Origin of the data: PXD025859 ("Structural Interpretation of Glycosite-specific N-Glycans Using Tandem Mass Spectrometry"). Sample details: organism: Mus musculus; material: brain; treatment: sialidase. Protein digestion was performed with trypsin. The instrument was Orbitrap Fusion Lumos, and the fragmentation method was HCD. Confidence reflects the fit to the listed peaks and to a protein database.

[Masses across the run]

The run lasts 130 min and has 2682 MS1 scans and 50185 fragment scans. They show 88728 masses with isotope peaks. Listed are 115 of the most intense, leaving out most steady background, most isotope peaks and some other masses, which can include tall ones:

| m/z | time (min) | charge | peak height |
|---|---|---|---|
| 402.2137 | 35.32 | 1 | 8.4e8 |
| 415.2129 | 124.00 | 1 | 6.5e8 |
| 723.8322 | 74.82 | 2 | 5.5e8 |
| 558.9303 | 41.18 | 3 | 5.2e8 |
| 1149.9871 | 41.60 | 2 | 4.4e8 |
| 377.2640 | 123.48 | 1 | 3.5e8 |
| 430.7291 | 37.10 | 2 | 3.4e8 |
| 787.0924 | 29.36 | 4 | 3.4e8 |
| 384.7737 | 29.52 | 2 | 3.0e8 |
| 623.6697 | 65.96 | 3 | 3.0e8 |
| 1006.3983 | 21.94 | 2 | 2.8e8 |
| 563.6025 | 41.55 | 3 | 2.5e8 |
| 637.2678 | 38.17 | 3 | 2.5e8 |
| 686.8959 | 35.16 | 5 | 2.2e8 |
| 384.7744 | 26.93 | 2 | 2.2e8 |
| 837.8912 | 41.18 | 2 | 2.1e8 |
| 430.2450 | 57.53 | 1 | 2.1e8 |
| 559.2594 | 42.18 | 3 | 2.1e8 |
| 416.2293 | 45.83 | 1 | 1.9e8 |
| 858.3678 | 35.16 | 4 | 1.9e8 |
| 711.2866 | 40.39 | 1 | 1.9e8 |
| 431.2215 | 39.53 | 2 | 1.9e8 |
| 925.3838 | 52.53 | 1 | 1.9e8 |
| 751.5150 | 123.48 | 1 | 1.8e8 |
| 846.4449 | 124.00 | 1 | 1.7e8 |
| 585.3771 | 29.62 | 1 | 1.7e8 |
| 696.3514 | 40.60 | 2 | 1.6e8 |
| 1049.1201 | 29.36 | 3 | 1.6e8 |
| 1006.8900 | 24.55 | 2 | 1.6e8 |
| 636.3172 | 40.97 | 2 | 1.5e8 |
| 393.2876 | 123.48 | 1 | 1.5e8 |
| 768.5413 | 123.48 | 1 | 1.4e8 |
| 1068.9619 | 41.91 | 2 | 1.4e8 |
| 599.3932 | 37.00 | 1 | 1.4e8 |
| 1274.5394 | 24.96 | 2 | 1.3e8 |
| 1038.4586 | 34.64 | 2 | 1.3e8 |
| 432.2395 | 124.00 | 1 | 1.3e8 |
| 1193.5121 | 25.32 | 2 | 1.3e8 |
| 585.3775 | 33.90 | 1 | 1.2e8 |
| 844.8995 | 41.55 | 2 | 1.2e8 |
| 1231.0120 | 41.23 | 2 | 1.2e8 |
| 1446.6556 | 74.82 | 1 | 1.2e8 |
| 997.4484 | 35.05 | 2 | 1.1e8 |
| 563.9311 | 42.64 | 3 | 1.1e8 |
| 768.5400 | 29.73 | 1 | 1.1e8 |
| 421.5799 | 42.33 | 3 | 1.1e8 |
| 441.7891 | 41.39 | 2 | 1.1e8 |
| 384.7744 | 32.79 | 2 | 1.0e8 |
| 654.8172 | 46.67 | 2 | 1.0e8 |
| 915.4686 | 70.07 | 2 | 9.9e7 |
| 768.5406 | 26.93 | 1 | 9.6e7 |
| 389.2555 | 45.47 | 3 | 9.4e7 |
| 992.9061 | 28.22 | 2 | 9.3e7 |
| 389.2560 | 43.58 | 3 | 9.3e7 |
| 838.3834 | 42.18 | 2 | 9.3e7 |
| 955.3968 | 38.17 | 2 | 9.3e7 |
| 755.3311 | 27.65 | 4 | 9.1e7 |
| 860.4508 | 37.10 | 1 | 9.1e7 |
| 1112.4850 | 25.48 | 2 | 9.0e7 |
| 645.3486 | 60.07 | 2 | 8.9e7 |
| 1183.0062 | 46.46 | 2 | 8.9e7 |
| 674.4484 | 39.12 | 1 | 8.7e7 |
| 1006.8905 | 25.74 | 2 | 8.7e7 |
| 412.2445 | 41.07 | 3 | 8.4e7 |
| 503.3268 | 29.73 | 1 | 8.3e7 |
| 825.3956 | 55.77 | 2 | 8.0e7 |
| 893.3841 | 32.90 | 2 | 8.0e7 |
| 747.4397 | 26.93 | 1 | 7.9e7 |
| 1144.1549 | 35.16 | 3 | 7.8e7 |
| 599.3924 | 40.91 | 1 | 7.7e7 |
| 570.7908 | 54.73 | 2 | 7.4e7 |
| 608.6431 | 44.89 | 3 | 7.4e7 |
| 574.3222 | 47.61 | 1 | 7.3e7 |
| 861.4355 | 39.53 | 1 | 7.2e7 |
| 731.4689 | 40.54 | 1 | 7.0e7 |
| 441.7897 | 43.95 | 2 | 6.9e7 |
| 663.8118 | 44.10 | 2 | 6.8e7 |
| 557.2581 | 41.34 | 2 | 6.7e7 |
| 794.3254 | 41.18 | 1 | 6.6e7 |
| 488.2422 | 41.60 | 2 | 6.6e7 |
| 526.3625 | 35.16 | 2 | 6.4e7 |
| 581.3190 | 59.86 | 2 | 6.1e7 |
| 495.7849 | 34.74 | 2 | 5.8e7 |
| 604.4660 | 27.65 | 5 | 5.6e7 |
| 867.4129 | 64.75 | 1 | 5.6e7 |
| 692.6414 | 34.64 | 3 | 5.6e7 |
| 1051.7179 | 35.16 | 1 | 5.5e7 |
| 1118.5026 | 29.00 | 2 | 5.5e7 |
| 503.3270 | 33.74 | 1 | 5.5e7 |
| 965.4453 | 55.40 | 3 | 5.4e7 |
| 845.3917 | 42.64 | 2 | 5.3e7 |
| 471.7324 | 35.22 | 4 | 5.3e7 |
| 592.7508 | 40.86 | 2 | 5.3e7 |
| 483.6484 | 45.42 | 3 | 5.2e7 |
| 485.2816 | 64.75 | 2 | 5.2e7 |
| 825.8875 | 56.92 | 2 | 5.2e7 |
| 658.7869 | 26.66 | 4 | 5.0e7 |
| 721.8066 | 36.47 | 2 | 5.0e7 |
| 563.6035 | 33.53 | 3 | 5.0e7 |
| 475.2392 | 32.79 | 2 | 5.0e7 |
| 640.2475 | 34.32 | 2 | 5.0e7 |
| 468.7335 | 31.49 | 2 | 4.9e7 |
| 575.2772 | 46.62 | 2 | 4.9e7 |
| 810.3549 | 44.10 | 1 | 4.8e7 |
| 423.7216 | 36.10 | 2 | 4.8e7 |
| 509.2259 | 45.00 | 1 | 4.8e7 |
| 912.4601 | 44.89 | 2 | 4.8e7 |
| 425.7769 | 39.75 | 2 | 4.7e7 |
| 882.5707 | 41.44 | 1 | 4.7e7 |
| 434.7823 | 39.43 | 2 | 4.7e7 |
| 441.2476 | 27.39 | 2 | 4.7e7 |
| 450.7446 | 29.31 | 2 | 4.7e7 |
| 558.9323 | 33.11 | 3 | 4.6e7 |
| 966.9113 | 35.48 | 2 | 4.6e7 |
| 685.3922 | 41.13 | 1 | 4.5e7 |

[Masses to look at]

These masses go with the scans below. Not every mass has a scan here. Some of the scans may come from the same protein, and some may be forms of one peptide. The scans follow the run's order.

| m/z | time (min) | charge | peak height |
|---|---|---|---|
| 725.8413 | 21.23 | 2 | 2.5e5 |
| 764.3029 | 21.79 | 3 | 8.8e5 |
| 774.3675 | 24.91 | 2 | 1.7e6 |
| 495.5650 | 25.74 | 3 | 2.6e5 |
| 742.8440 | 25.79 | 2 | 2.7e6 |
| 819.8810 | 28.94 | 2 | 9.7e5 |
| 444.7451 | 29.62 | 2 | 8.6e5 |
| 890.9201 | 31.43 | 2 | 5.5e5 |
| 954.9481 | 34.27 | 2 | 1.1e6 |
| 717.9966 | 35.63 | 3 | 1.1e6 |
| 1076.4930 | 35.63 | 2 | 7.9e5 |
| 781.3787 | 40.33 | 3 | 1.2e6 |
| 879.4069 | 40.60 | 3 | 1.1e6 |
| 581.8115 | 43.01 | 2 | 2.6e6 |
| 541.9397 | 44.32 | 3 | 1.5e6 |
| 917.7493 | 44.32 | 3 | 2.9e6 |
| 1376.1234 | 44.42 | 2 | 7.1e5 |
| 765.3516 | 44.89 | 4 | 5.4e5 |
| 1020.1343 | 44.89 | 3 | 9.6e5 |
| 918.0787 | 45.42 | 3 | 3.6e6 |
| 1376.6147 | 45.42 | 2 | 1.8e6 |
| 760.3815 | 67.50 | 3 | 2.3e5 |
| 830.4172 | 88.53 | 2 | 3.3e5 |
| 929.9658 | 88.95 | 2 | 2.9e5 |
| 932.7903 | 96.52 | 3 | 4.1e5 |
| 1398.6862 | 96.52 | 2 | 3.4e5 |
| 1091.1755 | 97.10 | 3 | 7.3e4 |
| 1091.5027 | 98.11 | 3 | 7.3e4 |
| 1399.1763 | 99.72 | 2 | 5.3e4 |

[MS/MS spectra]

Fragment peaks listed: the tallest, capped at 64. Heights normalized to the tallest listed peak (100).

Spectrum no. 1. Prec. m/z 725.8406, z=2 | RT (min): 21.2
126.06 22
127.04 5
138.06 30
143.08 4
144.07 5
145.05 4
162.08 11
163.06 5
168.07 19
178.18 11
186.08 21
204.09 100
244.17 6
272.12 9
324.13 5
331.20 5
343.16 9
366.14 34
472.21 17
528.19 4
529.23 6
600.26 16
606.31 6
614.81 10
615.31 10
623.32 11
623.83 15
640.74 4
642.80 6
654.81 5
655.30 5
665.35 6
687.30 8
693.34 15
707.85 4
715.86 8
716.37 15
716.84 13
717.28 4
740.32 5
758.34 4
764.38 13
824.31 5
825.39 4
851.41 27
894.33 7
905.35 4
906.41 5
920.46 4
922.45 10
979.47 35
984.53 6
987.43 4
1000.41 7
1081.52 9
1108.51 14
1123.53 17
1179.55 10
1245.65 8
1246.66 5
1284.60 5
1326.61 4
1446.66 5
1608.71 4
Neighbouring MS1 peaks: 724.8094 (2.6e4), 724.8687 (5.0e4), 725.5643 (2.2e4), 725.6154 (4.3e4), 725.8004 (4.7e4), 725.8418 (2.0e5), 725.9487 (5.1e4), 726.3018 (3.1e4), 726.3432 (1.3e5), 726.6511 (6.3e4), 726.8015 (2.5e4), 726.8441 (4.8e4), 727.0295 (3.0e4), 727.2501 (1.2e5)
Top hit: AAEAEGASASSTSSPK [very high]
Protein: Myristoylated alanine-rich C-kinase substrate (Marcks, P26645)
Matched peaks:
143.08	b2
244.17	y2
272.12	b3
331.20	y3
343.16	b4
472.21	b5
529.23	b6
600.26	b7
606.31	y6
654.81	y14++
655.30	y14++ M+1
687.30	b8
693.34	y7
740.32	b9-H2O
758.34	b9
764.38	y8
851.41	y9
922.45	y10
979.47	y11
1108.51	y12
1179.55	y13

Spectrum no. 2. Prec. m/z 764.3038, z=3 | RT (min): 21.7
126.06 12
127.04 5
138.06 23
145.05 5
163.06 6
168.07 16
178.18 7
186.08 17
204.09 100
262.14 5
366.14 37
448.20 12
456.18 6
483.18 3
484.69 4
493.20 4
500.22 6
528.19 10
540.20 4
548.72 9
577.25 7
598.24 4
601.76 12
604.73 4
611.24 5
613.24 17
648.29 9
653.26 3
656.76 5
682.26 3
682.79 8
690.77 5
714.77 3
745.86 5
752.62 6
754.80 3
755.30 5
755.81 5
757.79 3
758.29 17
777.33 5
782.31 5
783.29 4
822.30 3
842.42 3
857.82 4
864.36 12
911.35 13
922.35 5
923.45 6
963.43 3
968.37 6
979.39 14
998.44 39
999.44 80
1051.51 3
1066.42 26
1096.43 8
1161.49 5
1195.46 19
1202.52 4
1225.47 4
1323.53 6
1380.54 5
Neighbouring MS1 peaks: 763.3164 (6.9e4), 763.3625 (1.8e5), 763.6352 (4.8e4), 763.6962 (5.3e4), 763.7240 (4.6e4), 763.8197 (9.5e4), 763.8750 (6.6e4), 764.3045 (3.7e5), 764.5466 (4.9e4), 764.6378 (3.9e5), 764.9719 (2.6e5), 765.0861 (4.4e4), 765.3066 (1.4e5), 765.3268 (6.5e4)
Top hit: R(+0.98)SSSGSTDSEESTDSEEEDGAK [very low]
Protein: Serine/threonine-protein phosphatase 6 regulatory subunit 3 (Ppp6r3, Q922D4), if the peptide is right
Matched peaks:
648.29	y6
656.76	b13++
757.79	b15++
758.29	precursor-H2O+++
777.33	y7
822.30	b16++
864.36	y8
979.39	y9

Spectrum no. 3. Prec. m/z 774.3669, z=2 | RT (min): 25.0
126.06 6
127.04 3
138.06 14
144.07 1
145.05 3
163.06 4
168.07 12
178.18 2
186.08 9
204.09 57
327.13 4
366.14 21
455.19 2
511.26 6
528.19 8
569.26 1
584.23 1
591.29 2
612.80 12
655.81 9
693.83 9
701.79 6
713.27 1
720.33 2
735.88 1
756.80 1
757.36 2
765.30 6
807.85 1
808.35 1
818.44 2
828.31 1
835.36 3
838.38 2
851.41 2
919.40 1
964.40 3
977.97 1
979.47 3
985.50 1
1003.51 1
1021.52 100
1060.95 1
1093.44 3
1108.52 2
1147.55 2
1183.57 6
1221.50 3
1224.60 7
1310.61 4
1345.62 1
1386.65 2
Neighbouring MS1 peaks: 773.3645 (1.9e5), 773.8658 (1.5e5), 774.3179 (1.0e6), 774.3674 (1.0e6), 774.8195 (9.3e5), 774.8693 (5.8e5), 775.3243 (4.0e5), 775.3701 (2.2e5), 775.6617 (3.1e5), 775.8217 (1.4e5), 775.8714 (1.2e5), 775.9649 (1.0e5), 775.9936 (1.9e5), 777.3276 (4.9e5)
Compared with scan 1, the neutral mass is about 97.05 Da heavier. The peaks in common include that scan's y9, y11 and y12. Moved by the same mass: scan 1's b5 to 569.26 (b6 here).
Top hit: PAAEAEGASASSTSSPK [low]
Protein: Myristoylated alanine-rich C-kinase substrate (Marcks, P26645), if the peptide is right
Matched peaks:
569.26	b6
851.41	y9
979.47	y11
1108.52	y12

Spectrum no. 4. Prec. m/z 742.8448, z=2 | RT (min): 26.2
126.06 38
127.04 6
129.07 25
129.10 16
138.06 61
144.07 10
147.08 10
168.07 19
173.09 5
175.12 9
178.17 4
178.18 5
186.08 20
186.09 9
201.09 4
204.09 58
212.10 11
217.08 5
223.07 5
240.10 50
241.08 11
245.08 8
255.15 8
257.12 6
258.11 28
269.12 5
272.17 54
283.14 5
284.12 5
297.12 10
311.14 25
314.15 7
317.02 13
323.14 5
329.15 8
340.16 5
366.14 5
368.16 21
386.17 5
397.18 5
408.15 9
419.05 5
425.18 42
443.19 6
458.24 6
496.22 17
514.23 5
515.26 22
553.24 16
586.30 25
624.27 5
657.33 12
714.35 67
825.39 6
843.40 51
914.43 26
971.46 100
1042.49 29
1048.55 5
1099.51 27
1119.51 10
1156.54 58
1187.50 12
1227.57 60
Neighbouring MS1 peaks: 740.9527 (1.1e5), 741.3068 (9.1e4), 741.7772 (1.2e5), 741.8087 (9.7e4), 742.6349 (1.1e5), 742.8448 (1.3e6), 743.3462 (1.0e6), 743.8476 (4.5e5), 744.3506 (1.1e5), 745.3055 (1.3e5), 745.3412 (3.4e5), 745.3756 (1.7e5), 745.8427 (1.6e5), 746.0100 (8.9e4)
Top hit: EQAGGAGAEGAAGGEPR [very high]
Protein: Myristoylated alanine-rich C-kinase substrate (Marcks, P26645)
Matched peaks:
129.07	int AG
173.09	int AE-CO
175.12	y1
186.09	int AGG
201.09	int AE
240.10	b2-H2O
241.08	b2-NH3
255.15	y2-NH3
257.12	int QAG
258.11	b2
272.17	y2
284.12	int GEP
311.14	b3-H2O
314.15	int QAGG
329.15	b3
368.16	b4-H2O
386.17	b4
425.18	b5-H2O
443.19	b5
458.24	y4
496.22	b6-H2O
514.23	b6
515.26	y5
553.24	b7-H2O
586.30	y6
624.27	b8-H2O
657.33	y7
714.35	y8
825.39	y9-H2O
843.40	y9
914.43	y10
971.46	y11
1042.49	y12
1099.51	y13
1156.54	y14
1227.57	y15

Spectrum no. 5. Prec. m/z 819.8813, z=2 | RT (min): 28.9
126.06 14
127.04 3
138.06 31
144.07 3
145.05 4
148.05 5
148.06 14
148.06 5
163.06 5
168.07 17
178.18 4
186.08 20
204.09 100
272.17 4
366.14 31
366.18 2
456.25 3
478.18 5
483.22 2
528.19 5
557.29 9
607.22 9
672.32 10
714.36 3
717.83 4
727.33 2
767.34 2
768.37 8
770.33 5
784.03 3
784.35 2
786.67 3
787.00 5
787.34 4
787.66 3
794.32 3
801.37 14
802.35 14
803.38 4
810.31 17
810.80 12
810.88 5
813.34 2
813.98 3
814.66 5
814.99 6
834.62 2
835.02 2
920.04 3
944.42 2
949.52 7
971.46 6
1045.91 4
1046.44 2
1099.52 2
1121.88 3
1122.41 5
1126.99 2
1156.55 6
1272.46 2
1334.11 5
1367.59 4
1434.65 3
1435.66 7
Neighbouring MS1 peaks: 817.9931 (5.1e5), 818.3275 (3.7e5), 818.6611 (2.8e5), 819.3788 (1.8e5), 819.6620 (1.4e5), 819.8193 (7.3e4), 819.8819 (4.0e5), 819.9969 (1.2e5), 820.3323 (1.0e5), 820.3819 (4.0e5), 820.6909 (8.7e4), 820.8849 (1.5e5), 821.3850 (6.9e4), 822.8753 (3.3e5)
Compared with scan 4, the neutral mass is about 154.07 Da heavier. Shared peaks include that scan's y2, y8, y11, y13 and y14. Shifted by that mass: scan 4's b3 to 483.22 (b5 here).
Top hit: PGEQAGGAGAEGAAGGEPR [moderate]
Protein: Myristoylated alanine-rich C-kinase substrate (Marcks, P26645), if the peptide is right
Matched peaks:
272.17	y2
483.22	b5
714.36	y8
810.88	precursor-H2O++
971.46	y11
1099.52	y13
1156.55	y14
1367.59	b17

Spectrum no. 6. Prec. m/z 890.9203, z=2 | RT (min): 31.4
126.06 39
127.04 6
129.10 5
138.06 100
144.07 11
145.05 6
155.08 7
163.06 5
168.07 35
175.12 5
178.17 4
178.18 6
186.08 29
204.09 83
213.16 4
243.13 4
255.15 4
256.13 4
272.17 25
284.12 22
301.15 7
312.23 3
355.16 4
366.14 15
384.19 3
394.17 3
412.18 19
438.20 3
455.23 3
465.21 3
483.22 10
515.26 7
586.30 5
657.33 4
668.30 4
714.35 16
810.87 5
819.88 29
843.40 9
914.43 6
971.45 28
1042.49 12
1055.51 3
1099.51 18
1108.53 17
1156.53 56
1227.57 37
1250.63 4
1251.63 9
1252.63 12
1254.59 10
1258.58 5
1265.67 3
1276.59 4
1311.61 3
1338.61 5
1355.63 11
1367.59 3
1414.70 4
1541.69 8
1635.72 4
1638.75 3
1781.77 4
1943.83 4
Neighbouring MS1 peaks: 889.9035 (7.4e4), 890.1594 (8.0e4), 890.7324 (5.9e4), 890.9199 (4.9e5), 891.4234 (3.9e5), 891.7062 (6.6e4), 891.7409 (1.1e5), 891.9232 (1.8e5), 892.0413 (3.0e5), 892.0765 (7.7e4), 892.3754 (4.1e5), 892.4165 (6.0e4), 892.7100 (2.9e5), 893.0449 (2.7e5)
Relative to scan 4, this peptide measures about 296.15 Da heavier. The peaks in common include that scan's y8, y9, y10, y11, y12, y13, y14 and y15.
Top hit: AAPGEQAGGAGAEGAAGGEPR [very high]
Protein: Myristoylated alanine-rich C-kinase substrate (Marcks, P26645)
Matched peaks:
175.12	y1
255.15	y2-NH3
272.17	y2
284.12	int PGE
355.16	int APGE
384.19	y3-NH3
412.18	int PGEQ
483.22	int PGEQA
515.26	y5
586.30	y6
657.33	y7
714.35	y8
810.87	y19-H2O++
819.88	y19++
843.40	y9
914.43	y10
971.45	y11
1042.49	y12
1099.51	y13
1156.53	y14
1227.57	y15
1338.61	y16-NH3
1355.63	y16
1541.69	y18
1638.75	y19

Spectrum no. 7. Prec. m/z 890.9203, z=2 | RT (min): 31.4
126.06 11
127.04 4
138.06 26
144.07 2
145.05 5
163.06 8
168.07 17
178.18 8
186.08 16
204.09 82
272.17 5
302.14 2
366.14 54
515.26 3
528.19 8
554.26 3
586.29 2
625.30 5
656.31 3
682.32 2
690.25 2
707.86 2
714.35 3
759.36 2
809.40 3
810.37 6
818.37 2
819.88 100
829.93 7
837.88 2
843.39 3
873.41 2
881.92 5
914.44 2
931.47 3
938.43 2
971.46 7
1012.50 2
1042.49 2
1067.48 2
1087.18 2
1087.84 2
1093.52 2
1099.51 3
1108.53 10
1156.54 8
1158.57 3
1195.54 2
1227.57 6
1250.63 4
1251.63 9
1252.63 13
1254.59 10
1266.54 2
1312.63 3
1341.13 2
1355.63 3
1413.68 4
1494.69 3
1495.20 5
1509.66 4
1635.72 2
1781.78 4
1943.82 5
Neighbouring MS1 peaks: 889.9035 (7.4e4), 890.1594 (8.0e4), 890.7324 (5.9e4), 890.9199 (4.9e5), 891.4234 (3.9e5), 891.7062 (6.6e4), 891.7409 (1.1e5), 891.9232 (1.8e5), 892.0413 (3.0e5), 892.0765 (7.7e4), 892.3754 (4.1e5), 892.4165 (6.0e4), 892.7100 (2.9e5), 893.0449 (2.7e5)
Same precursor as scan 6 and at about the same time. Shared peaks include that scan's y10, y11, y12, y13, y14, y15, y16 and y19++.
Top hit: AAPGEQAGGAGAEGAAGGEPR [very high]
Protein: Myristoylated alanine-rich C-kinase substrate (Marcks, P26645)
Matched peaks:
272.17	y2
515.26	y5
554.26	b6
586.29	y6
625.30	b7
682.32	b8
714.35	y8
810.37	b10
819.88	y19++
843.39	y9
881.92	precursor-H2O++
914.44	y10
938.43	b12
971.46	y11
1042.49	y12
1067.48	b13
1099.51	y13
1156.54	y14
1195.54	b15
1227.57	y15
1355.63	y16
1509.66	b19

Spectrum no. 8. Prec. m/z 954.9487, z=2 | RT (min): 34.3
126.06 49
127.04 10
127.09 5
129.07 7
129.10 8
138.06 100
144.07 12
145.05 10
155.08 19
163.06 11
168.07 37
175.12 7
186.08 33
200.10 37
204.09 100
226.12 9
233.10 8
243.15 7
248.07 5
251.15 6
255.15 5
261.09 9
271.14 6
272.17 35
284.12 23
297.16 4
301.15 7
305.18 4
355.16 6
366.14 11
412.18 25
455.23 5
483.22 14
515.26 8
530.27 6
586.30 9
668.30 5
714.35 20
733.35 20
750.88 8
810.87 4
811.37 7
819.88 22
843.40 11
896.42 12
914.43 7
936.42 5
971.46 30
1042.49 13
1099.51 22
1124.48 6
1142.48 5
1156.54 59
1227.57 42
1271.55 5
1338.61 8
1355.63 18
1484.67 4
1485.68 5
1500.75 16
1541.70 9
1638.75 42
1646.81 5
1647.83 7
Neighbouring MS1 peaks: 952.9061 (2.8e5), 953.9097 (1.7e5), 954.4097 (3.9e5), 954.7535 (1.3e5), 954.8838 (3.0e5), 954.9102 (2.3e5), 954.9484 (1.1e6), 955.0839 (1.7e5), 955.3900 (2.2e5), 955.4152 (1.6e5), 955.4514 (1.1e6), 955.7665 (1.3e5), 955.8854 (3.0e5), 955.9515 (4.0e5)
Relative to scan 6, this peptide measures about 128.06 Da heavier. Shared peaks include scan 6's y12, y13, y14, y15, y16, y18, y19 and y19++.
Top hit: GAAAPGEQAGGAGAEGAAGGEPR [very high]
Protein: Myristoylated alanine-rich C-kinase substrate (Marcks, P26645)
Matched peaks:
127.09	int PG-CO
129.07	b2
155.08	int PG
175.12	y1
200.10	b3
226.12	int APG
243.15	a4
255.15	y2-NH3
271.14	b4
272.17	y2
284.12	int PGE
297.16	int AAPG
355.16	int APGE
412.18	int PGEQ
483.22	int PGEQA
515.26	y5
586.30	y6
714.35	y8
810.87	y19-H2O++
811.37	y19-NH3++
819.88	y19++
843.40	y9
896.42	y10-H2O
914.43	y10
971.46	y11
1042.49	y12
1099.51	y13
1156.54	y14
1227.57	y15
1338.61	y16-NH3
1355.63	y16
1484.67	y17
1485.68	y17 M+1
1541.70	y18
1638.75	y19

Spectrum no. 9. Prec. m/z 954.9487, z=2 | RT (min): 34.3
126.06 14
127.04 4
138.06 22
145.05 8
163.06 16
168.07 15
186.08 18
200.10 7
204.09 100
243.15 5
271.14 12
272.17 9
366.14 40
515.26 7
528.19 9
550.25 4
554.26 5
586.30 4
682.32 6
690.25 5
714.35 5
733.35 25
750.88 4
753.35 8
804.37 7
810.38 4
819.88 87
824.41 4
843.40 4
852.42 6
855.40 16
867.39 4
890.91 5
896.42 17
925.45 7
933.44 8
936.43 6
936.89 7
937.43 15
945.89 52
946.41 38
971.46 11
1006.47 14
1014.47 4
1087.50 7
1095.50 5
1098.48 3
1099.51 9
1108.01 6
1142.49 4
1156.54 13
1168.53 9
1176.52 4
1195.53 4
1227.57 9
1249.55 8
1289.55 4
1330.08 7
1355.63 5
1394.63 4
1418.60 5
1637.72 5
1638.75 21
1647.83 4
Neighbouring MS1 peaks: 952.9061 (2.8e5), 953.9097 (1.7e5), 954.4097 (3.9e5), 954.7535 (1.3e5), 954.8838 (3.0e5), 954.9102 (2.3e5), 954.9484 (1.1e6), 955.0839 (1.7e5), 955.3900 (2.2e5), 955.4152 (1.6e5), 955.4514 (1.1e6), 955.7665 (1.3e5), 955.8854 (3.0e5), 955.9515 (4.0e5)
Same precursor as scan 8 and at about the same time. Recurring here: that scan's y9, y11, y13, y14, y15, y16, y19 and y19++.
Top hit: GAAAPGEQAGGAGAEGAAGGEPR [very high]
Protein: Myristoylated alanine-rich C-kinase substrate (Marcks, P26645)
Matched peaks:
200.10	b3
243.15	a4
271.14	b4
272.17	y2
515.26	y5
554.26	b7
586.30	y6
682.32	b8
714.35	y8
753.35	b9
810.38	b10
819.88	y19++
843.40	y9
855.40	y20++
867.39	b11
890.91	y21++
896.42	y10-H2O
971.46	y11
1099.51	y13
1156.54	y14
1195.53	b15
1227.57	y15
1355.63	y16
1394.63	b18
1637.72	b21
1638.75	y19

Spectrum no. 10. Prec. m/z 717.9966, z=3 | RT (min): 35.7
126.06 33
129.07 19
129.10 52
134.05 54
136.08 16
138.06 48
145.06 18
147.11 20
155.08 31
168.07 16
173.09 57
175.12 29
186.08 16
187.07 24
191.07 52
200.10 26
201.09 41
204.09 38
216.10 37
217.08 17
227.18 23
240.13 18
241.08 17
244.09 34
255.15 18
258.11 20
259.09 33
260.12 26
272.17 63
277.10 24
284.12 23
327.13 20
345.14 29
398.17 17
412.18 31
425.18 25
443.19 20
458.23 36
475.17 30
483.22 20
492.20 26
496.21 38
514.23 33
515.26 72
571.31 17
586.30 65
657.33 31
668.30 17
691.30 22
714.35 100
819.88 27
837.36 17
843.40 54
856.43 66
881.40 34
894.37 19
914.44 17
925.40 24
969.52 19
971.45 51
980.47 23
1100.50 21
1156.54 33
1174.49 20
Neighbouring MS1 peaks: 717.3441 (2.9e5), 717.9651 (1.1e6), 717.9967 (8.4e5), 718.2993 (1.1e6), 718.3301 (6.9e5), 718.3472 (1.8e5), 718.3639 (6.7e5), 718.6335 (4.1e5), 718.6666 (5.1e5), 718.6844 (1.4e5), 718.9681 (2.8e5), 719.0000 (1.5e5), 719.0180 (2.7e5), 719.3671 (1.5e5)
Compared with scan 8, the neutral mass is about 243.09 Da heavier. Recurring here: scan 8's y5, y6, y8, y9, y10, y11, y14 and y19++. Moved by the same mass: scan 8's b3 to 443.19 (b6 here), b4 to 514.23 (b7 here).
Top hit: GGEGAAAPGEQAGGAGAEGAAGGEPR [very high]
Protein: Myristoylated alanine-rich C-kinase substrate (Marcks, P26645)
Matched peaks:
129.07	int GA
155.08	int PG
173.09	int AE-CO
175.12	y1
187.07	int GE
200.10	int QA
201.09	int AE
216.10	a3
240.13	int AAP
244.09	b3
255.15	y2-NH3
258.11	int EQ
272.17	y2
284.12	int PGE
412.18	int PGEQ
425.18	b6-H2O
443.19	b6
483.22	int PGEQA
496.21	b7-H2O
514.23	b7
515.26	y5
586.30	y6
657.33	y7
668.30	b9
714.35	y8
819.88	y19++
843.40	y9
914.44	y10
925.40	b11
971.45	y11
1156.54	y14

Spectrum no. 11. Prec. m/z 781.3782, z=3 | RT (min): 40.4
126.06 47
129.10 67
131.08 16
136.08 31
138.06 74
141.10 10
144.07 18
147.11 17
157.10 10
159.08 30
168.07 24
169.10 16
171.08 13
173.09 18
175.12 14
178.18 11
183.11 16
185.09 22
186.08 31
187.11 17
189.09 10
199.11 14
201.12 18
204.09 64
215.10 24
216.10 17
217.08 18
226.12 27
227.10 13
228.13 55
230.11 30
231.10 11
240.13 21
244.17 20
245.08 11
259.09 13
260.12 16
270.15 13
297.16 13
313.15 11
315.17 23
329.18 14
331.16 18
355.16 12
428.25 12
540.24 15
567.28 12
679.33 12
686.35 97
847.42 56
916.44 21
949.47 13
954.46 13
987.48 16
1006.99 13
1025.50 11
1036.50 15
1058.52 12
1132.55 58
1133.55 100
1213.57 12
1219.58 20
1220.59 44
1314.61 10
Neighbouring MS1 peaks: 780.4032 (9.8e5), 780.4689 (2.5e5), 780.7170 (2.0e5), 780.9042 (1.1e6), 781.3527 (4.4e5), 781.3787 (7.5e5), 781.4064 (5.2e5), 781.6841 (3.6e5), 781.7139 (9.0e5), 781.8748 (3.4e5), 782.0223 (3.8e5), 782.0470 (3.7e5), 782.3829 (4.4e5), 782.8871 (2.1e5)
Top hit: SAATPAAAEKDEAAAATEPGAGAADK [high]
Protein: Myristoylated alanine-rich C-kinase substrate (Marcks, P26645)
Matched peaks:
129.10	y1-H2O
131.08	a2
147.11	y1
159.08	b2
230.11	b3
313.15	b4-H2O
315.17	y3-H2O
331.16	b4
686.35	y8
916.44	y10
987.48	y11
1058.52	y12
1213.57	b13

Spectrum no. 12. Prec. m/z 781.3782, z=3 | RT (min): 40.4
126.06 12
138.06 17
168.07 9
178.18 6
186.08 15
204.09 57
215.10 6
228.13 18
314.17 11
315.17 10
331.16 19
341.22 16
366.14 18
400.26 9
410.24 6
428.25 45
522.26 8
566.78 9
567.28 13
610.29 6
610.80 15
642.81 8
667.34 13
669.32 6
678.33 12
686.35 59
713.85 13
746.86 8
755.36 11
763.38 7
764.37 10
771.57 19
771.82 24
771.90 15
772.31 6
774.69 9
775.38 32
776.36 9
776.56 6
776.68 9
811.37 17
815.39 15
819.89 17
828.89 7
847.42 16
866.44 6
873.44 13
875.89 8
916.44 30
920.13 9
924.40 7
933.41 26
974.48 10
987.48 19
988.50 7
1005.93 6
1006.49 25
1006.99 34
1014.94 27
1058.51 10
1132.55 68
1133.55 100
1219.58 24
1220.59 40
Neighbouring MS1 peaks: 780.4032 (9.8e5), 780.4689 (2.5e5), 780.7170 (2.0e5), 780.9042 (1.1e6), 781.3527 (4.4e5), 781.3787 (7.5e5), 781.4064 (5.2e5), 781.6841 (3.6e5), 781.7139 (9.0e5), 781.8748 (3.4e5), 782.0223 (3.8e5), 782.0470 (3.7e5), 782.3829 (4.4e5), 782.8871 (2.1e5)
The same precursor as scan 11 and at about the same time. The peaks in common include that scan's b4, y8, y10, y11 and y12.
Top hit: SAATPAAAEKDEAAAATEPGAGAADK [low]
Protein: Myristoylated alanine-rich C-kinase substrate (Marcks, P26645), if the peptide is right
Matched peaks:
315.17	y3-H2O
331.16	b4
642.81	b14++
669.32	y8-NH3
678.33	b15++
686.35	y8
713.85	b16++
755.36	b17-H2O++
764.37	b17++
775.38	precursor-H2O+++
815.39	y9
819.89	b18-H2O++
828.89	b18++
916.44	y10
987.48	y11
1006.49	y22++
1006.99	y22++ M+1
1058.51	y12

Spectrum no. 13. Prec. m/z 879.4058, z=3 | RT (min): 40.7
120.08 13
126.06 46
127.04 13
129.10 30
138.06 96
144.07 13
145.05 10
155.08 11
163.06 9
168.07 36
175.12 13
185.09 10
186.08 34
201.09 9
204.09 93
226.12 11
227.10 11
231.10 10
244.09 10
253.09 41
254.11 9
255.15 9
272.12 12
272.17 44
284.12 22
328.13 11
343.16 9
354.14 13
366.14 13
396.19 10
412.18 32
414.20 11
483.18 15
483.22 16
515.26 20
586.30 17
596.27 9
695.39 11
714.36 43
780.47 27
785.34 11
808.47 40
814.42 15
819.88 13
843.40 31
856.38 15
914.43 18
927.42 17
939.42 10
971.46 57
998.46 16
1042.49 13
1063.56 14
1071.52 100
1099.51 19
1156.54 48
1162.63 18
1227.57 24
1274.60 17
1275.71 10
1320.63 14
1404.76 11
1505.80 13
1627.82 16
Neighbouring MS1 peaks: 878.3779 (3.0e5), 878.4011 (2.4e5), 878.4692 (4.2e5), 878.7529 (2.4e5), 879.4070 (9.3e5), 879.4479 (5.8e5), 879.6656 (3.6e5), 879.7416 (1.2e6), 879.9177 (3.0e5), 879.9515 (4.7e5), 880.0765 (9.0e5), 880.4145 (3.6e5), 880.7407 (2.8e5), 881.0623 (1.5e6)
Relative to scan 10, this peptide measures about 484.23 Da heavier. Shared peaks include scan 10's y5, y6, y8, y9, y10, y11, y14 and y19++. Moved by the same mass: scan 10's b6 to 927.42 (b12 here), b7 to 998.46 (b13 here).
Top hit: EAAAAAGGEGAAAPGEQAGGAGAEGAAGGEPR [very high]
Protein: Myristoylated alanine-rich C-kinase substrate (Marcks, P26645)
Matched peaks:
175.12	y1
201.09	b2
226.12	int APG
244.09	int GGE
254.11	b3-H2O
255.15	y2-NH3
272.12	b3
272.17	y2
284.12	int PGE
343.16	b4
396.19	b5-H2O
412.18	int PGEQ
414.20	b5
483.22	int PGEQA
515.26	y5
586.30	y6
714.36	y8
785.34	b10
819.88	y19++
843.40	y9
856.38	b11
914.43	y10
927.42	b12
971.46	y11
998.46	b13
1042.49	y12
1099.51	y13
1156.54	y14
1227.57	y15

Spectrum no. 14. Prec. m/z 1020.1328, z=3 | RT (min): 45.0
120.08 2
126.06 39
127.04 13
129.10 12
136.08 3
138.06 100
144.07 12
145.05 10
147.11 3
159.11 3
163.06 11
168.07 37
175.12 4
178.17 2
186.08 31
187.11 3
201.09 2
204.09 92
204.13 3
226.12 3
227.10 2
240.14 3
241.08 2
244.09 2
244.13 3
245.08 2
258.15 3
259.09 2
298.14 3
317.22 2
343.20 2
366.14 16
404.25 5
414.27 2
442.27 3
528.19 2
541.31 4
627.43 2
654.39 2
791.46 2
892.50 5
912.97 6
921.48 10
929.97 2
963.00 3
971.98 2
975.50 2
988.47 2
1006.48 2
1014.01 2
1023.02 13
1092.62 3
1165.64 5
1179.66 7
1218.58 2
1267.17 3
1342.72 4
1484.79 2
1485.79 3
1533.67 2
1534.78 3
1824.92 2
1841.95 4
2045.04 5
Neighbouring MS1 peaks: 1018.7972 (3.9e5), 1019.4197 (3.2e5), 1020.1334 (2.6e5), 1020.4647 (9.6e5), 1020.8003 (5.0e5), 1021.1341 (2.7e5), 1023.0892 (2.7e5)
Top hit: SVAQN(+1216.42)YSSITHLHSIGK [high]
Protein: Carboxypeptidase M (Cpm, Q80V42)
Matched peaks:
129.10	y1-H2O
136.08	immonium Y
138.06	oxonium HexNAc fragment
144.07	oxonium HexNAc fragment
147.11	y1
159.11	y3++
168.07	oxonium HexNAc-2H2O
186.08	oxonium HexNAc-H2O
187.11	b2
204.09	oxonium HexNAc
204.13	y2
240.14	b3-H2O
258.15	b3
317.22	y3
366.14	oxonium HexHexNAc
404.25	y4
528.19	oxonium Hex2HexNAc
541.31	y5
654.39	y6
791.46	y7
892.50	y8
921.48	Y0++
1023.02	Y1++
1092.62	y10
1179.66	y11
1342.72	y12
1841.95	Y0
2045.04	Y1

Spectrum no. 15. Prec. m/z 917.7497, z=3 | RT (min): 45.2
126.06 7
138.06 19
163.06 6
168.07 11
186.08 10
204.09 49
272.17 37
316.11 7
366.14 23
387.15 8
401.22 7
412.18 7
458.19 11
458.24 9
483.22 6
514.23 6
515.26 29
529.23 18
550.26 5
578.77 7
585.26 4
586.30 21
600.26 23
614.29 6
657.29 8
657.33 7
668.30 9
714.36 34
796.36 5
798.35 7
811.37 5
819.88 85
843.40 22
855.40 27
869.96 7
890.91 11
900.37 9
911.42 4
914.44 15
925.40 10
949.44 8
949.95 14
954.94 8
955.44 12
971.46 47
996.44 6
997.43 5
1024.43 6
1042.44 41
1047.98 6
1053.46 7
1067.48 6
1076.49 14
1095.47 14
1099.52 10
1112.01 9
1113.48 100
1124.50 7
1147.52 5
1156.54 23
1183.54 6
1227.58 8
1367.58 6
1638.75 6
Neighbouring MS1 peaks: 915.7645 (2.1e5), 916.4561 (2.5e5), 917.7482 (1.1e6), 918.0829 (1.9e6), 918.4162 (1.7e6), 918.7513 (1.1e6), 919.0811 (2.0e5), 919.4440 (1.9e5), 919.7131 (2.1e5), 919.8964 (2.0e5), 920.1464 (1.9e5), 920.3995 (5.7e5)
Relative to scan 13, this peptide measures about 115.03 Da heavier. Recurring here: scan 13's y8, y9, y10, y11, y13, y14, y15 and y19++. Shifted by that mass: that scan's b2 to 316.11 (b3 here), b3 to 387.15 (b4 here), b4 to 458.19 (b5 here), b5 to 529.23 (b6 here), b10 to 900.37 (b11 here).
Top hit: DEAAAAAGGEGAAAPGEQAGGAGAEGAAGGEPR [very high]
Protein: Myristoylated alanine-rich C-kinase substrate (Marcks, P26645)
Matched peaks:
272.17	y2
316.11	b3
387.15	b4
401.22	y3
412.18	int PGEQ
458.19	b5
458.24	y4
483.22	int PGEQA
515.26	y5
529.23	b6
550.26	y13++
578.77	y14++
586.30	y6
600.26	b7
614.29	y15++
657.29	b8
657.33	y7
714.36	y8
811.37	y19-NH3++
819.88	y19++
843.40	y9
855.40	y20++
890.91	y21++
900.37	b11
914.44	y10
954.94	y23++
955.44	y23++ M+1
971.46	y11
1024.43	b13-H2O
1042.44	b13
1047.98	y25++
1067.48	y26-H2O++
1076.49	y26++
1095.47	b14-H2O
1099.52	y13
1112.01	y27++
1113.48	b14
1147.52	y28++
1156.54	y14
1227.58	y15
1638.75	y19

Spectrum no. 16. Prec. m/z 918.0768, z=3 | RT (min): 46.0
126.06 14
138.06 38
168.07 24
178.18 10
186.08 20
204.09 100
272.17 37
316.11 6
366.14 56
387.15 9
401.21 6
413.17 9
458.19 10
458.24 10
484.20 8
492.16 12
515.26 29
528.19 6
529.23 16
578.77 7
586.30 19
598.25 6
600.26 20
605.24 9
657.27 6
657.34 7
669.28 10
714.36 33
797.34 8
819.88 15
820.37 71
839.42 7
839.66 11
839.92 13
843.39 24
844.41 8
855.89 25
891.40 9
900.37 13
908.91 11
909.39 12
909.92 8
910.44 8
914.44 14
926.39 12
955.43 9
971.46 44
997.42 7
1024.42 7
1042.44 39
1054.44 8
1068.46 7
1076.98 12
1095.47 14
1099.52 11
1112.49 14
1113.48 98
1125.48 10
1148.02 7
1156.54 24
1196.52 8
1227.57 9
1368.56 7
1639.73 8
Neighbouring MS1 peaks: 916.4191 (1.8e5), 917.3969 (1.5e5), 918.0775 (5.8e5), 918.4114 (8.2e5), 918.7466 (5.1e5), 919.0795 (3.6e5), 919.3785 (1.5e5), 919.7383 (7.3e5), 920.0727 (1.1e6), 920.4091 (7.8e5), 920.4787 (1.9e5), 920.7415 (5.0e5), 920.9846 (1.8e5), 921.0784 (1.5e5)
Compared with scan 15, the neutral mass is about 0.98 Da heavier. Recurring here: scan 15's y8, y9, y10, y11, y13, y14, y14++ and y15. Moved by the same mass, divided by the ion's charge: that scan's y19 to 1639.73, y19++ to 820.37, y20++ to 855.89, y21++ to 891.40, y23++ to 955.43.
Top hit: DEAAAAAGGEGAAAPGEQ(+0.98)AGGAGAEGAAGGEPR [high]
Protein: Myristoylated alanine-rich C-kinase substrate (Marcks, P26645)
Matched peaks:
272.17	y2
316.11	b3
387.15	b4
401.21	y3
413.17	int PGEQ(+0.98)
458.19	b5
458.24	y4
484.20	int PGEQ(+0.98)A
515.26	y5
529.23	b6
578.77	y14++
586.30	y6
600.26	b7
714.36	y8
820.37	y19++
843.39	y9
855.89	y20++
891.40	y21++
900.37	b11
914.44	y10
955.43	y23++
971.46	y11
1042.44	b13
1068.46	y26-NH3++
1076.98	y26++
1095.47	b14-H2O
1099.52	y13
1112.49	y27++
1113.48	b14
1148.02	y28++
1156.54	y14
1227.57	y15
1639.73	y19

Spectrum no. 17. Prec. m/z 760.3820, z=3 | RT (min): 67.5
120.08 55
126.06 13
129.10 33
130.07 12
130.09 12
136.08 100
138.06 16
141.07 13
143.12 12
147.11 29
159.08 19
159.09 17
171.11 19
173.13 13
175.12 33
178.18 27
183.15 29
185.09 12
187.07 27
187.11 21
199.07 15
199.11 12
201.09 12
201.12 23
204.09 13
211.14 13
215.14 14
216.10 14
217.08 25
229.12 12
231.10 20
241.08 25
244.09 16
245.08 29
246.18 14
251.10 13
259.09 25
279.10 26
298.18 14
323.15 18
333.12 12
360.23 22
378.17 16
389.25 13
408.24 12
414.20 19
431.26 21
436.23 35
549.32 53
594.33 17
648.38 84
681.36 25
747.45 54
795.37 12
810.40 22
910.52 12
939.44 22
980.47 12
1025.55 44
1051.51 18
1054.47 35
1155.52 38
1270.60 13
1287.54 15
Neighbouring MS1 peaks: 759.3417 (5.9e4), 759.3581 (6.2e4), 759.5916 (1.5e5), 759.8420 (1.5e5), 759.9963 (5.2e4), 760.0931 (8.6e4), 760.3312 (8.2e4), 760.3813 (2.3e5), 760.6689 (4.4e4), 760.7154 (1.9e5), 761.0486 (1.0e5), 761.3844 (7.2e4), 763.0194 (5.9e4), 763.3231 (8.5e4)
Top hit: GAHGIIVVYDVTDQ(+0.98)ESYANVK [very high]
Protein: Ras-related protein Rab-1B (Rab1b, Q9D1G1)
Matched peaks:
129.10	y1-H2O
130.09	y1-NH3
136.08	immonium Y
143.12	int GI-CO
147.11	y1
171.11	int GI
173.13	int VT-CO
199.07	int TD-H2O
201.12	int VT
217.08	int TD
231.10	int Q(+0.98)E-CO
241.08	int Q(+0.98)E-H2O
245.08	int DQ(+0.98)
246.18	y2
251.10	int SY
259.09	int Q(+0.98)E
279.10	int YD
323.15	b4
360.23	y3
378.17	int VYD
408.24	a5
431.26	y4
436.23	b5
549.32	b6
594.33	y5
648.38	b7
681.36	y6
747.45	b8
810.40	y7
910.52	b9
939.44	y8
1025.55	b10
1054.47	y9
1155.52	y10

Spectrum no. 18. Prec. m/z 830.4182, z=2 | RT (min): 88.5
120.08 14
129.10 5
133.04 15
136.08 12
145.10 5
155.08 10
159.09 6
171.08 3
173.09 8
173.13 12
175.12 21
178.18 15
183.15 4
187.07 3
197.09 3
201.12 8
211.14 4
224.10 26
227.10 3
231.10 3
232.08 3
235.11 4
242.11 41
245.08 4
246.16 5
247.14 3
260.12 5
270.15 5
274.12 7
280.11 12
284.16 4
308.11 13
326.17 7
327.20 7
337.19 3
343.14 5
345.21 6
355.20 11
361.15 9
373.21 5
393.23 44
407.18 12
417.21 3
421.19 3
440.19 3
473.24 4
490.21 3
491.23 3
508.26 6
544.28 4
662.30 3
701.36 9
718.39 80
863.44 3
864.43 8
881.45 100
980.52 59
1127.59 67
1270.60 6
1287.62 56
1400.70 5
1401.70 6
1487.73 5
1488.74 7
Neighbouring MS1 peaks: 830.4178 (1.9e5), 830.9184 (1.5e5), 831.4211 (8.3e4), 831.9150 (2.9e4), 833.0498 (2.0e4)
Top hit: ATSLC(+57.02)FVYPLDFAR [very high]
Protein: ADP/ATP translocase 1 (Slc25a4, P48962) (or a close relative)
Matched peaks:
120.08	immonium F
133.04	immonium C(cam)
136.08	immonium Y
145.10	a2
155.08	b2-H2O
173.09	b2
173.13	int SL-CO
175.12	y1
183.15	int PL-CO
201.12	int SL
211.14	int PL
242.11	b3-H2O
246.16	y2
247.14	int FV
260.12	b3
274.12	int LC(+57.02)
280.11	int C(+57.02)F-CO
308.11	int C(+57.02)F
326.17	int PLD
343.14	int SLC(+57.02)-H2O
345.21	a4
355.20	b4-H2O
361.15	int SLC(+57.02)
373.21	b4
393.23	y3
407.18	int C(+57.02)FV
421.19	int LC(+57.02)F
473.24	int PLDF
491.23	y4-NH3
508.26	y4
544.28	int PLDFA
662.30	b6-H2O
701.36	y6-NH3
718.39	y6
863.44	y7-H2O
864.43	y7-NH3
881.45	y7
980.52	y8
1127.59	y9
1270.60	y10-NH3
1287.62	y10
1400.70	y11
1401.70	y11 M+1
1487.73	y12
1488.74	y12 M+1

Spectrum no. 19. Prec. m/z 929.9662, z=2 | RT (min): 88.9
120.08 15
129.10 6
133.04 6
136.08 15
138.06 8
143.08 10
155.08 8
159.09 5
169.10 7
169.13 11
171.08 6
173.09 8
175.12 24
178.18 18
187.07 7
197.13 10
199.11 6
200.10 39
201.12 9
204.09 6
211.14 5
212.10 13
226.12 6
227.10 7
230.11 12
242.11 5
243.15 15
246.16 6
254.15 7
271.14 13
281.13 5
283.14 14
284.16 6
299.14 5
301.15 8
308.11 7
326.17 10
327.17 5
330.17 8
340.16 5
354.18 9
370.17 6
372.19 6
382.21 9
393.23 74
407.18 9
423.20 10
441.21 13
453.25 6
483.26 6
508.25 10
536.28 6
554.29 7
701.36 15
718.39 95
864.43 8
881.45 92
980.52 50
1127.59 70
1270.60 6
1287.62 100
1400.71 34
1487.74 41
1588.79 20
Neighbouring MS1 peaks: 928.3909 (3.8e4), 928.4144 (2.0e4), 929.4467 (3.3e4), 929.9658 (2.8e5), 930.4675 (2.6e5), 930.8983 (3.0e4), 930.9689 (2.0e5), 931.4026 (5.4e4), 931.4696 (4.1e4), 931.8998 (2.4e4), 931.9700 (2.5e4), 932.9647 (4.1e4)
Compared with scan 18, this peptide measures about 199.10 Da heavier. The peaks in common include that scan's y4, y6, y7, y8, y9, y10, y11 and y12. Shifted by that mass: scan 18's b2 to 372.19 (b5 here).
Top hit: AAGATSLC(+57.02)FVYPLDFAR [very high]
Protein: ADP/ATP translocase 1 (Slc25a4, P48962) (or a close relative)
Matched peaks:
120.08	immonium F
133.04	immonium C(cam)
136.08	immonium Y
143.08	b2
155.08	int AT-H2O
173.09	int AT
175.12	y1
200.10	b3
201.12	int SL
211.14	int PL
212.10	int GAT-H2O
230.11	int GAT
243.15	a4
246.16	y2
271.14	b4
301.15	int AGAT
308.11	int C(+57.02)F
326.17	int PLD
354.18	b5-H2O
372.19	b5
393.23	y3
407.18	int C(+57.02)FV
441.21	b6-H2O
508.25	y4
554.29	b7-H2O
701.36	y6-NH3
718.39	y6
864.43	y7-NH3
881.45	y7
980.52	y8
1127.59	y9
1270.60	y10-NH3
1287.62	y10
1400.71	y11
1487.74	y12
1588.79	y13

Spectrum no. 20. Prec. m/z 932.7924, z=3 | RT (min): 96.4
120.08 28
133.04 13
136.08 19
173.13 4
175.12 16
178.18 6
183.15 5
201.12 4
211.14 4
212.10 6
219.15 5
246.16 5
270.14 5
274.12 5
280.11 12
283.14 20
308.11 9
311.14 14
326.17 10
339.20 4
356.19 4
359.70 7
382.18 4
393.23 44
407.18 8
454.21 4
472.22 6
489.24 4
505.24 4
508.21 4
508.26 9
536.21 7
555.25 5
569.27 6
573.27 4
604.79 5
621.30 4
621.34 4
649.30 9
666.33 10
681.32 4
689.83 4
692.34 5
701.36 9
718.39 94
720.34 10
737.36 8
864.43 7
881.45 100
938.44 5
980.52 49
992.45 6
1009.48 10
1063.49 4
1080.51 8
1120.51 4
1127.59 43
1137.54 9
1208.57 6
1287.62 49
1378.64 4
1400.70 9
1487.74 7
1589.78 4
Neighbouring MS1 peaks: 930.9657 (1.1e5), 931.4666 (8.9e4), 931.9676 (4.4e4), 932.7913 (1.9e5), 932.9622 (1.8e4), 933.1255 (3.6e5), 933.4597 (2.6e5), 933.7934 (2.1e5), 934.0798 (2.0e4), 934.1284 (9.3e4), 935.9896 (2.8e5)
Compared with scan 19, the neutral mass is about 937.44 Da heavier. The peaks in common include that scan's y4, y6, y7, y8, y9, y10, y11 and y12. Shifted by that mass: scan 19's b2 to 1080.51 (b12 here), b3 to 1137.54 (b13 here), b4 to 1208.57 (b14 here).
Top hit: YFAGNLASGGAAGATSLC(+57.02)FVYPLDFAR [very high]
Protein: ADP/ATP translocase 1 (Slc25a4, P48962) (or a close relative)
Matched peaks:
120.08	immonium F
133.04	immonium C(cam)
136.08	immonium Y
173.13	int SL-CO
175.12	y1
183.15	int PL-CO
201.12	int SL
211.14	int PL
246.16	y2
274.12	int LC(+57.02)
280.11	int C(+57.02)F-CO
283.14	a2
308.11	int C(+57.02)F
311.14	b2
326.17	int PLD
356.19	int AGNL
359.70	y6++
382.18	b3
393.23	y3
407.18	int C(+57.02)FV
489.24	int YPLD
508.26	y4
536.21	b5-NH3
621.34	y5
649.30	b6-NH3
666.33	b6
692.34	y11-NH3++
701.36	y6-NH3
718.39	y6
720.34	b7-NH3
737.36	b7
864.43	y7-NH3
881.45	y7
938.44	b10
980.52	y8
992.45	b11-NH3
1009.48	b11
1063.49	b12-NH3
1080.51	b12
1120.51	b13-NH3
1127.59	y9
1137.54	b13
1208.57	b14
1287.62	y10
1378.64	b16-H2O
1400.70	y11
1487.74	y12

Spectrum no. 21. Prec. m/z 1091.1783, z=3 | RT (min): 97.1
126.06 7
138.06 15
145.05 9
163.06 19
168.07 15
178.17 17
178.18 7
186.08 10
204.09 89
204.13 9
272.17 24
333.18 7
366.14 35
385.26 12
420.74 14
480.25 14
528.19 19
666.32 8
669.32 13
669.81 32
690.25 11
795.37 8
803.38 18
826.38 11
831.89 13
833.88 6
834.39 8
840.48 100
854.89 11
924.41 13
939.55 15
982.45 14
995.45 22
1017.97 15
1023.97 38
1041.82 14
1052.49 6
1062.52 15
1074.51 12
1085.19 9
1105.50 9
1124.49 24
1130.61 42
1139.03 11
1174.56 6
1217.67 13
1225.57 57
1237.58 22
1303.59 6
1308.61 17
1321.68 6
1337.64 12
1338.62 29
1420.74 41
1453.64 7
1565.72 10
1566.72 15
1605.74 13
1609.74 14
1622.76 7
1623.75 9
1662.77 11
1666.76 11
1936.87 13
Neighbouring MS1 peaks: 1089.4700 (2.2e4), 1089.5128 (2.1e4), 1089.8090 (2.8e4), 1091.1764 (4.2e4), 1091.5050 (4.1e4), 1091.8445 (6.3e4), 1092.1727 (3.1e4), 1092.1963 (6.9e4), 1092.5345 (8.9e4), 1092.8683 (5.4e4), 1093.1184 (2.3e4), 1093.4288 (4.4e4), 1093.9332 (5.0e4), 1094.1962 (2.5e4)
Top hit: KSDLFQDDLYPDTAGPEAALEAEEWFEGK [very high]
Protein: Coronin-1C (Coro1c, Q9WUM4)
Matched peaks:
204.13	y2
333.18	y3
480.25	y4
666.32	y5
795.37	y6
803.38	y14++
831.89	y15++
833.88	b15++
834.39	b15++ M+1
924.41	y7
982.45	b18++
995.45	y8
1017.97	b19++
1023.97	y19++
1062.52	b9
1074.51	b20++
1105.50	y20++
1124.49	y9
1139.03	b21++
1174.56	b22++
1225.57	b10
1237.58	y10
1303.59	b24++
1308.61	y11
1605.74	y14
1609.74	b14
1662.77	y15
1666.76	b15

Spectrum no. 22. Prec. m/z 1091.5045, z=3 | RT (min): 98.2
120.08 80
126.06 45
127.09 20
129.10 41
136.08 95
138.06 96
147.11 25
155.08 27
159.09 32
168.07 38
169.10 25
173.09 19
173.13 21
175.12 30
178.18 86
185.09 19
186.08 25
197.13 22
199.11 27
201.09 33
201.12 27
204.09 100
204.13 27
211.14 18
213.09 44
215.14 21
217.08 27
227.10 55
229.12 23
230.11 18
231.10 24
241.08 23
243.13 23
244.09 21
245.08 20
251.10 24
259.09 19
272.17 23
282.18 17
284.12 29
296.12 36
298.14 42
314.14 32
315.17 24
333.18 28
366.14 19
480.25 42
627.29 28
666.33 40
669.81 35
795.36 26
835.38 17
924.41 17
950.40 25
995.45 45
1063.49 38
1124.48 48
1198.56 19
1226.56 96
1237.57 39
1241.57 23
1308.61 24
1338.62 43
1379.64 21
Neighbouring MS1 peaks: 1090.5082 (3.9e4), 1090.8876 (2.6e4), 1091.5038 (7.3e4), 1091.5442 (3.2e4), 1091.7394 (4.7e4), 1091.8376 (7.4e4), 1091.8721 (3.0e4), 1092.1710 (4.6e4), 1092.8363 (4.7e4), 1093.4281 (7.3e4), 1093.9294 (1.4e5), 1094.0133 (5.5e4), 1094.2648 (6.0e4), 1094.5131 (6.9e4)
Against scan 21, this peptide measures about 0.98 Da heavier. The peaks in common include scan 21's y4, y5, y6, y7, y8, y9, y10 and y11. Shifted by that mass: that scan's b9 to 1063.49, b10 to 1226.56.
Top hit: KSDLFQ(+0.98)DDLYPDTAGPEAALEAEEWFEGK [high]
Protein: Coronin-1C (Coro1c, Q9WUM4)
Matched peaks:
120.08	immonium F
129.10	y1-H2O
136.08	immonium Y
147.11	y1
159.09	immonium W
199.11	b2-NH3
204.13	y2
230.11	int TAG
284.12	int GPE
298.14	int PEA
314.14	b3-NH3
315.17	y3-H2O
333.18	y3
480.25	y4
666.33	y5
795.36	y6
835.38	b7
924.41	y7
950.40	b8
995.45	y8
1063.49	b9
1124.48	y9
1198.56	a10
1226.56	b10
1237.57	y10
1308.61	y11
1379.64	y12

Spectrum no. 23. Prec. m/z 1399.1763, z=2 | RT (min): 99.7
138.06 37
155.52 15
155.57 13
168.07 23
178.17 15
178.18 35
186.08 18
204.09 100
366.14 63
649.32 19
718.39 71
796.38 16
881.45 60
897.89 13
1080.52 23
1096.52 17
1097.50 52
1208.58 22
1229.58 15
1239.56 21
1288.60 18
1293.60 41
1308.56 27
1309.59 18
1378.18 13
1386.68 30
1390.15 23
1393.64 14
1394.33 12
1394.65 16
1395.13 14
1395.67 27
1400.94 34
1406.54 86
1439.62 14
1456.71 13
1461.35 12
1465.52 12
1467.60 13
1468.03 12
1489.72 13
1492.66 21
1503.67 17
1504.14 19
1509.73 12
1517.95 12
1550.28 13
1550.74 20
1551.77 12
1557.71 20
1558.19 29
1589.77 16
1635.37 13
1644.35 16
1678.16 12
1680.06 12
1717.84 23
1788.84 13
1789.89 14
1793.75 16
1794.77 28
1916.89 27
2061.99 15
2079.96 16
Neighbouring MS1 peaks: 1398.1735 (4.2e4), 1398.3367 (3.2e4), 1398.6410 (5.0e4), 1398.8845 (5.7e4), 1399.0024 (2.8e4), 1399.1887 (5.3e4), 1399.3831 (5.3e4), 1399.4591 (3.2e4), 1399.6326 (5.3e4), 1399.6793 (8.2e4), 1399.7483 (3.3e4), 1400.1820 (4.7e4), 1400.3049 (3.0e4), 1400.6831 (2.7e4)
Top hit: no confident match

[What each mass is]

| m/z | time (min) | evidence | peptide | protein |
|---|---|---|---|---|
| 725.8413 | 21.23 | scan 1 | AAEAEGASASSTSSPK | Marcks |
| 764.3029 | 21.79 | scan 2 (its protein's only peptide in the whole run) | R(+0.98)SSSGSTDSEESTDSEEEDGAK (only a guess) | Ppp6r3, if the peptide is right (rests on one peptide) |
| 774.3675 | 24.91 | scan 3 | PAAEAEGASASSTSSPK (uncertain) | Marcks, if the peptide is right |
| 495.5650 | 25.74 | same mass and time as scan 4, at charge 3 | EQAGGAGAEGAAGGEPR | Marcks |
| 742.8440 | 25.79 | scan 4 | EQAGGAGAEGAAGGEPR | Marcks |
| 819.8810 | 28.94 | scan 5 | PGEQAGGAGAEGAAGGEPR (uncertain) | Marcks, if the peptide is right |
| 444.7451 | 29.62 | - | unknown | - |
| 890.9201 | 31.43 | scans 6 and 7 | AAPGEQAGGAGAEGAAGGEPR | Marcks |
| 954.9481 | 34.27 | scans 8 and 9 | GAAAPGEQAGGAGAEGAAGGEPR | Marcks |
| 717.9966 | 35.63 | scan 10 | GGEGAAAPGEQAGGAGAEGAAGGEPR | Marcks |
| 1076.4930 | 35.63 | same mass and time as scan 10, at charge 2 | GGEGAAAPGEQAGGAGAEGAAGGEPR | Marcks |
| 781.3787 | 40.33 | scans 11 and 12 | SAATPAAAEKDEAAAATEPGAGAADK | Marcks |
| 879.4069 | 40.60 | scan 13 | EAAAAAGGEGAAAPGEQAGGAGAEGAAGGEPR | Marcks |
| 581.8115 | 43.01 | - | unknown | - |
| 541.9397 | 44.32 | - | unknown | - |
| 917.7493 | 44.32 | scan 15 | DEAAAAAGGEGAAAPGEQAGGAGAEGAAGGEPR | Marcks |
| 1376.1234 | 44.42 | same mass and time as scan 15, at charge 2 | DEAAAAAGGEGAAAPGEQAGGAGAEGAAGGEPR | Marcks |
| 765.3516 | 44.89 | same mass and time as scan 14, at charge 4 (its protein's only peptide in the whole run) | SVAQN(+1216.42)YSSITHLHSIGK | Cpm (rests on one peptide) |
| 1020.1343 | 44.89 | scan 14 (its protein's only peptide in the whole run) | SVAQN(+1216.42)YSSITHLHSIGK | Cpm (rests on one peptide) |
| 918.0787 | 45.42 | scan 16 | DEAAAAAGGEGAAAPGEQ(+0.98)AGGAGAEGAAGGEPR | Marcks |
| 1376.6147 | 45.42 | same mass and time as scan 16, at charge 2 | DEAAAAAGGEGAAAPGEQ(+0.98)AGGAGAEGAAGGEPR | Marcks |
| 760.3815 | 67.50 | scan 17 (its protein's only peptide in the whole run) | GAHGIIVVYDVTDQ(+0.98)ESYANVK | Rab1b (rests on one peptide) |
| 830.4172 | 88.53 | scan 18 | ATSLC(+57.02)FVYPLDFAR | Slc25a4 (or a close relative) |
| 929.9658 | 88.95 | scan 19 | AAGATSLC(+57.02)FVYPLDFAR | Slc25a4 (or a close relative) |
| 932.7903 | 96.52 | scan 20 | YFAGNLASGGAAGATSLC(+57.02)FVYPLDFAR | Slc25a4 (or a close relative) |
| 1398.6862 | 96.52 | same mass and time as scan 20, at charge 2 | YFAGNLASGGAAGATSLC(+57.02)FVYPLDFAR | Slc25a4 (or a close relative) |
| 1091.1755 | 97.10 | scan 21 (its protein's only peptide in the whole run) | KSDLFQDDLYPDTAGPEAALEAEEWFEGK | Coro1c (rests on one peptide) |
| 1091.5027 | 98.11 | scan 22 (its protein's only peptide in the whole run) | KSDLFQ(+0.98)DDLYPDTAGPEAALEAEEWFEGK | Coro1c (rests on one peptide) |
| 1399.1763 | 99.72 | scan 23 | unknown | - |

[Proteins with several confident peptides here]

- Scans 1, 4, 6, 7, 8, 9, 10, 11, 13, 15 and 16: 8 peptides of Myristoylated alanine-rich C-kinase substrate (Marcks, P26645). These scans cover residues 76-101, 115-130 and 187-219 of its 309 residues. Scans 3, 5 and 12 may belong here too.
- Scans 18, 19 and 20: 3 peptides of ADP/ATP translocase 1 (Slc25a4, P48962). These scans cover residues 112-138 of its 298 residues. Each could also come from a close relative.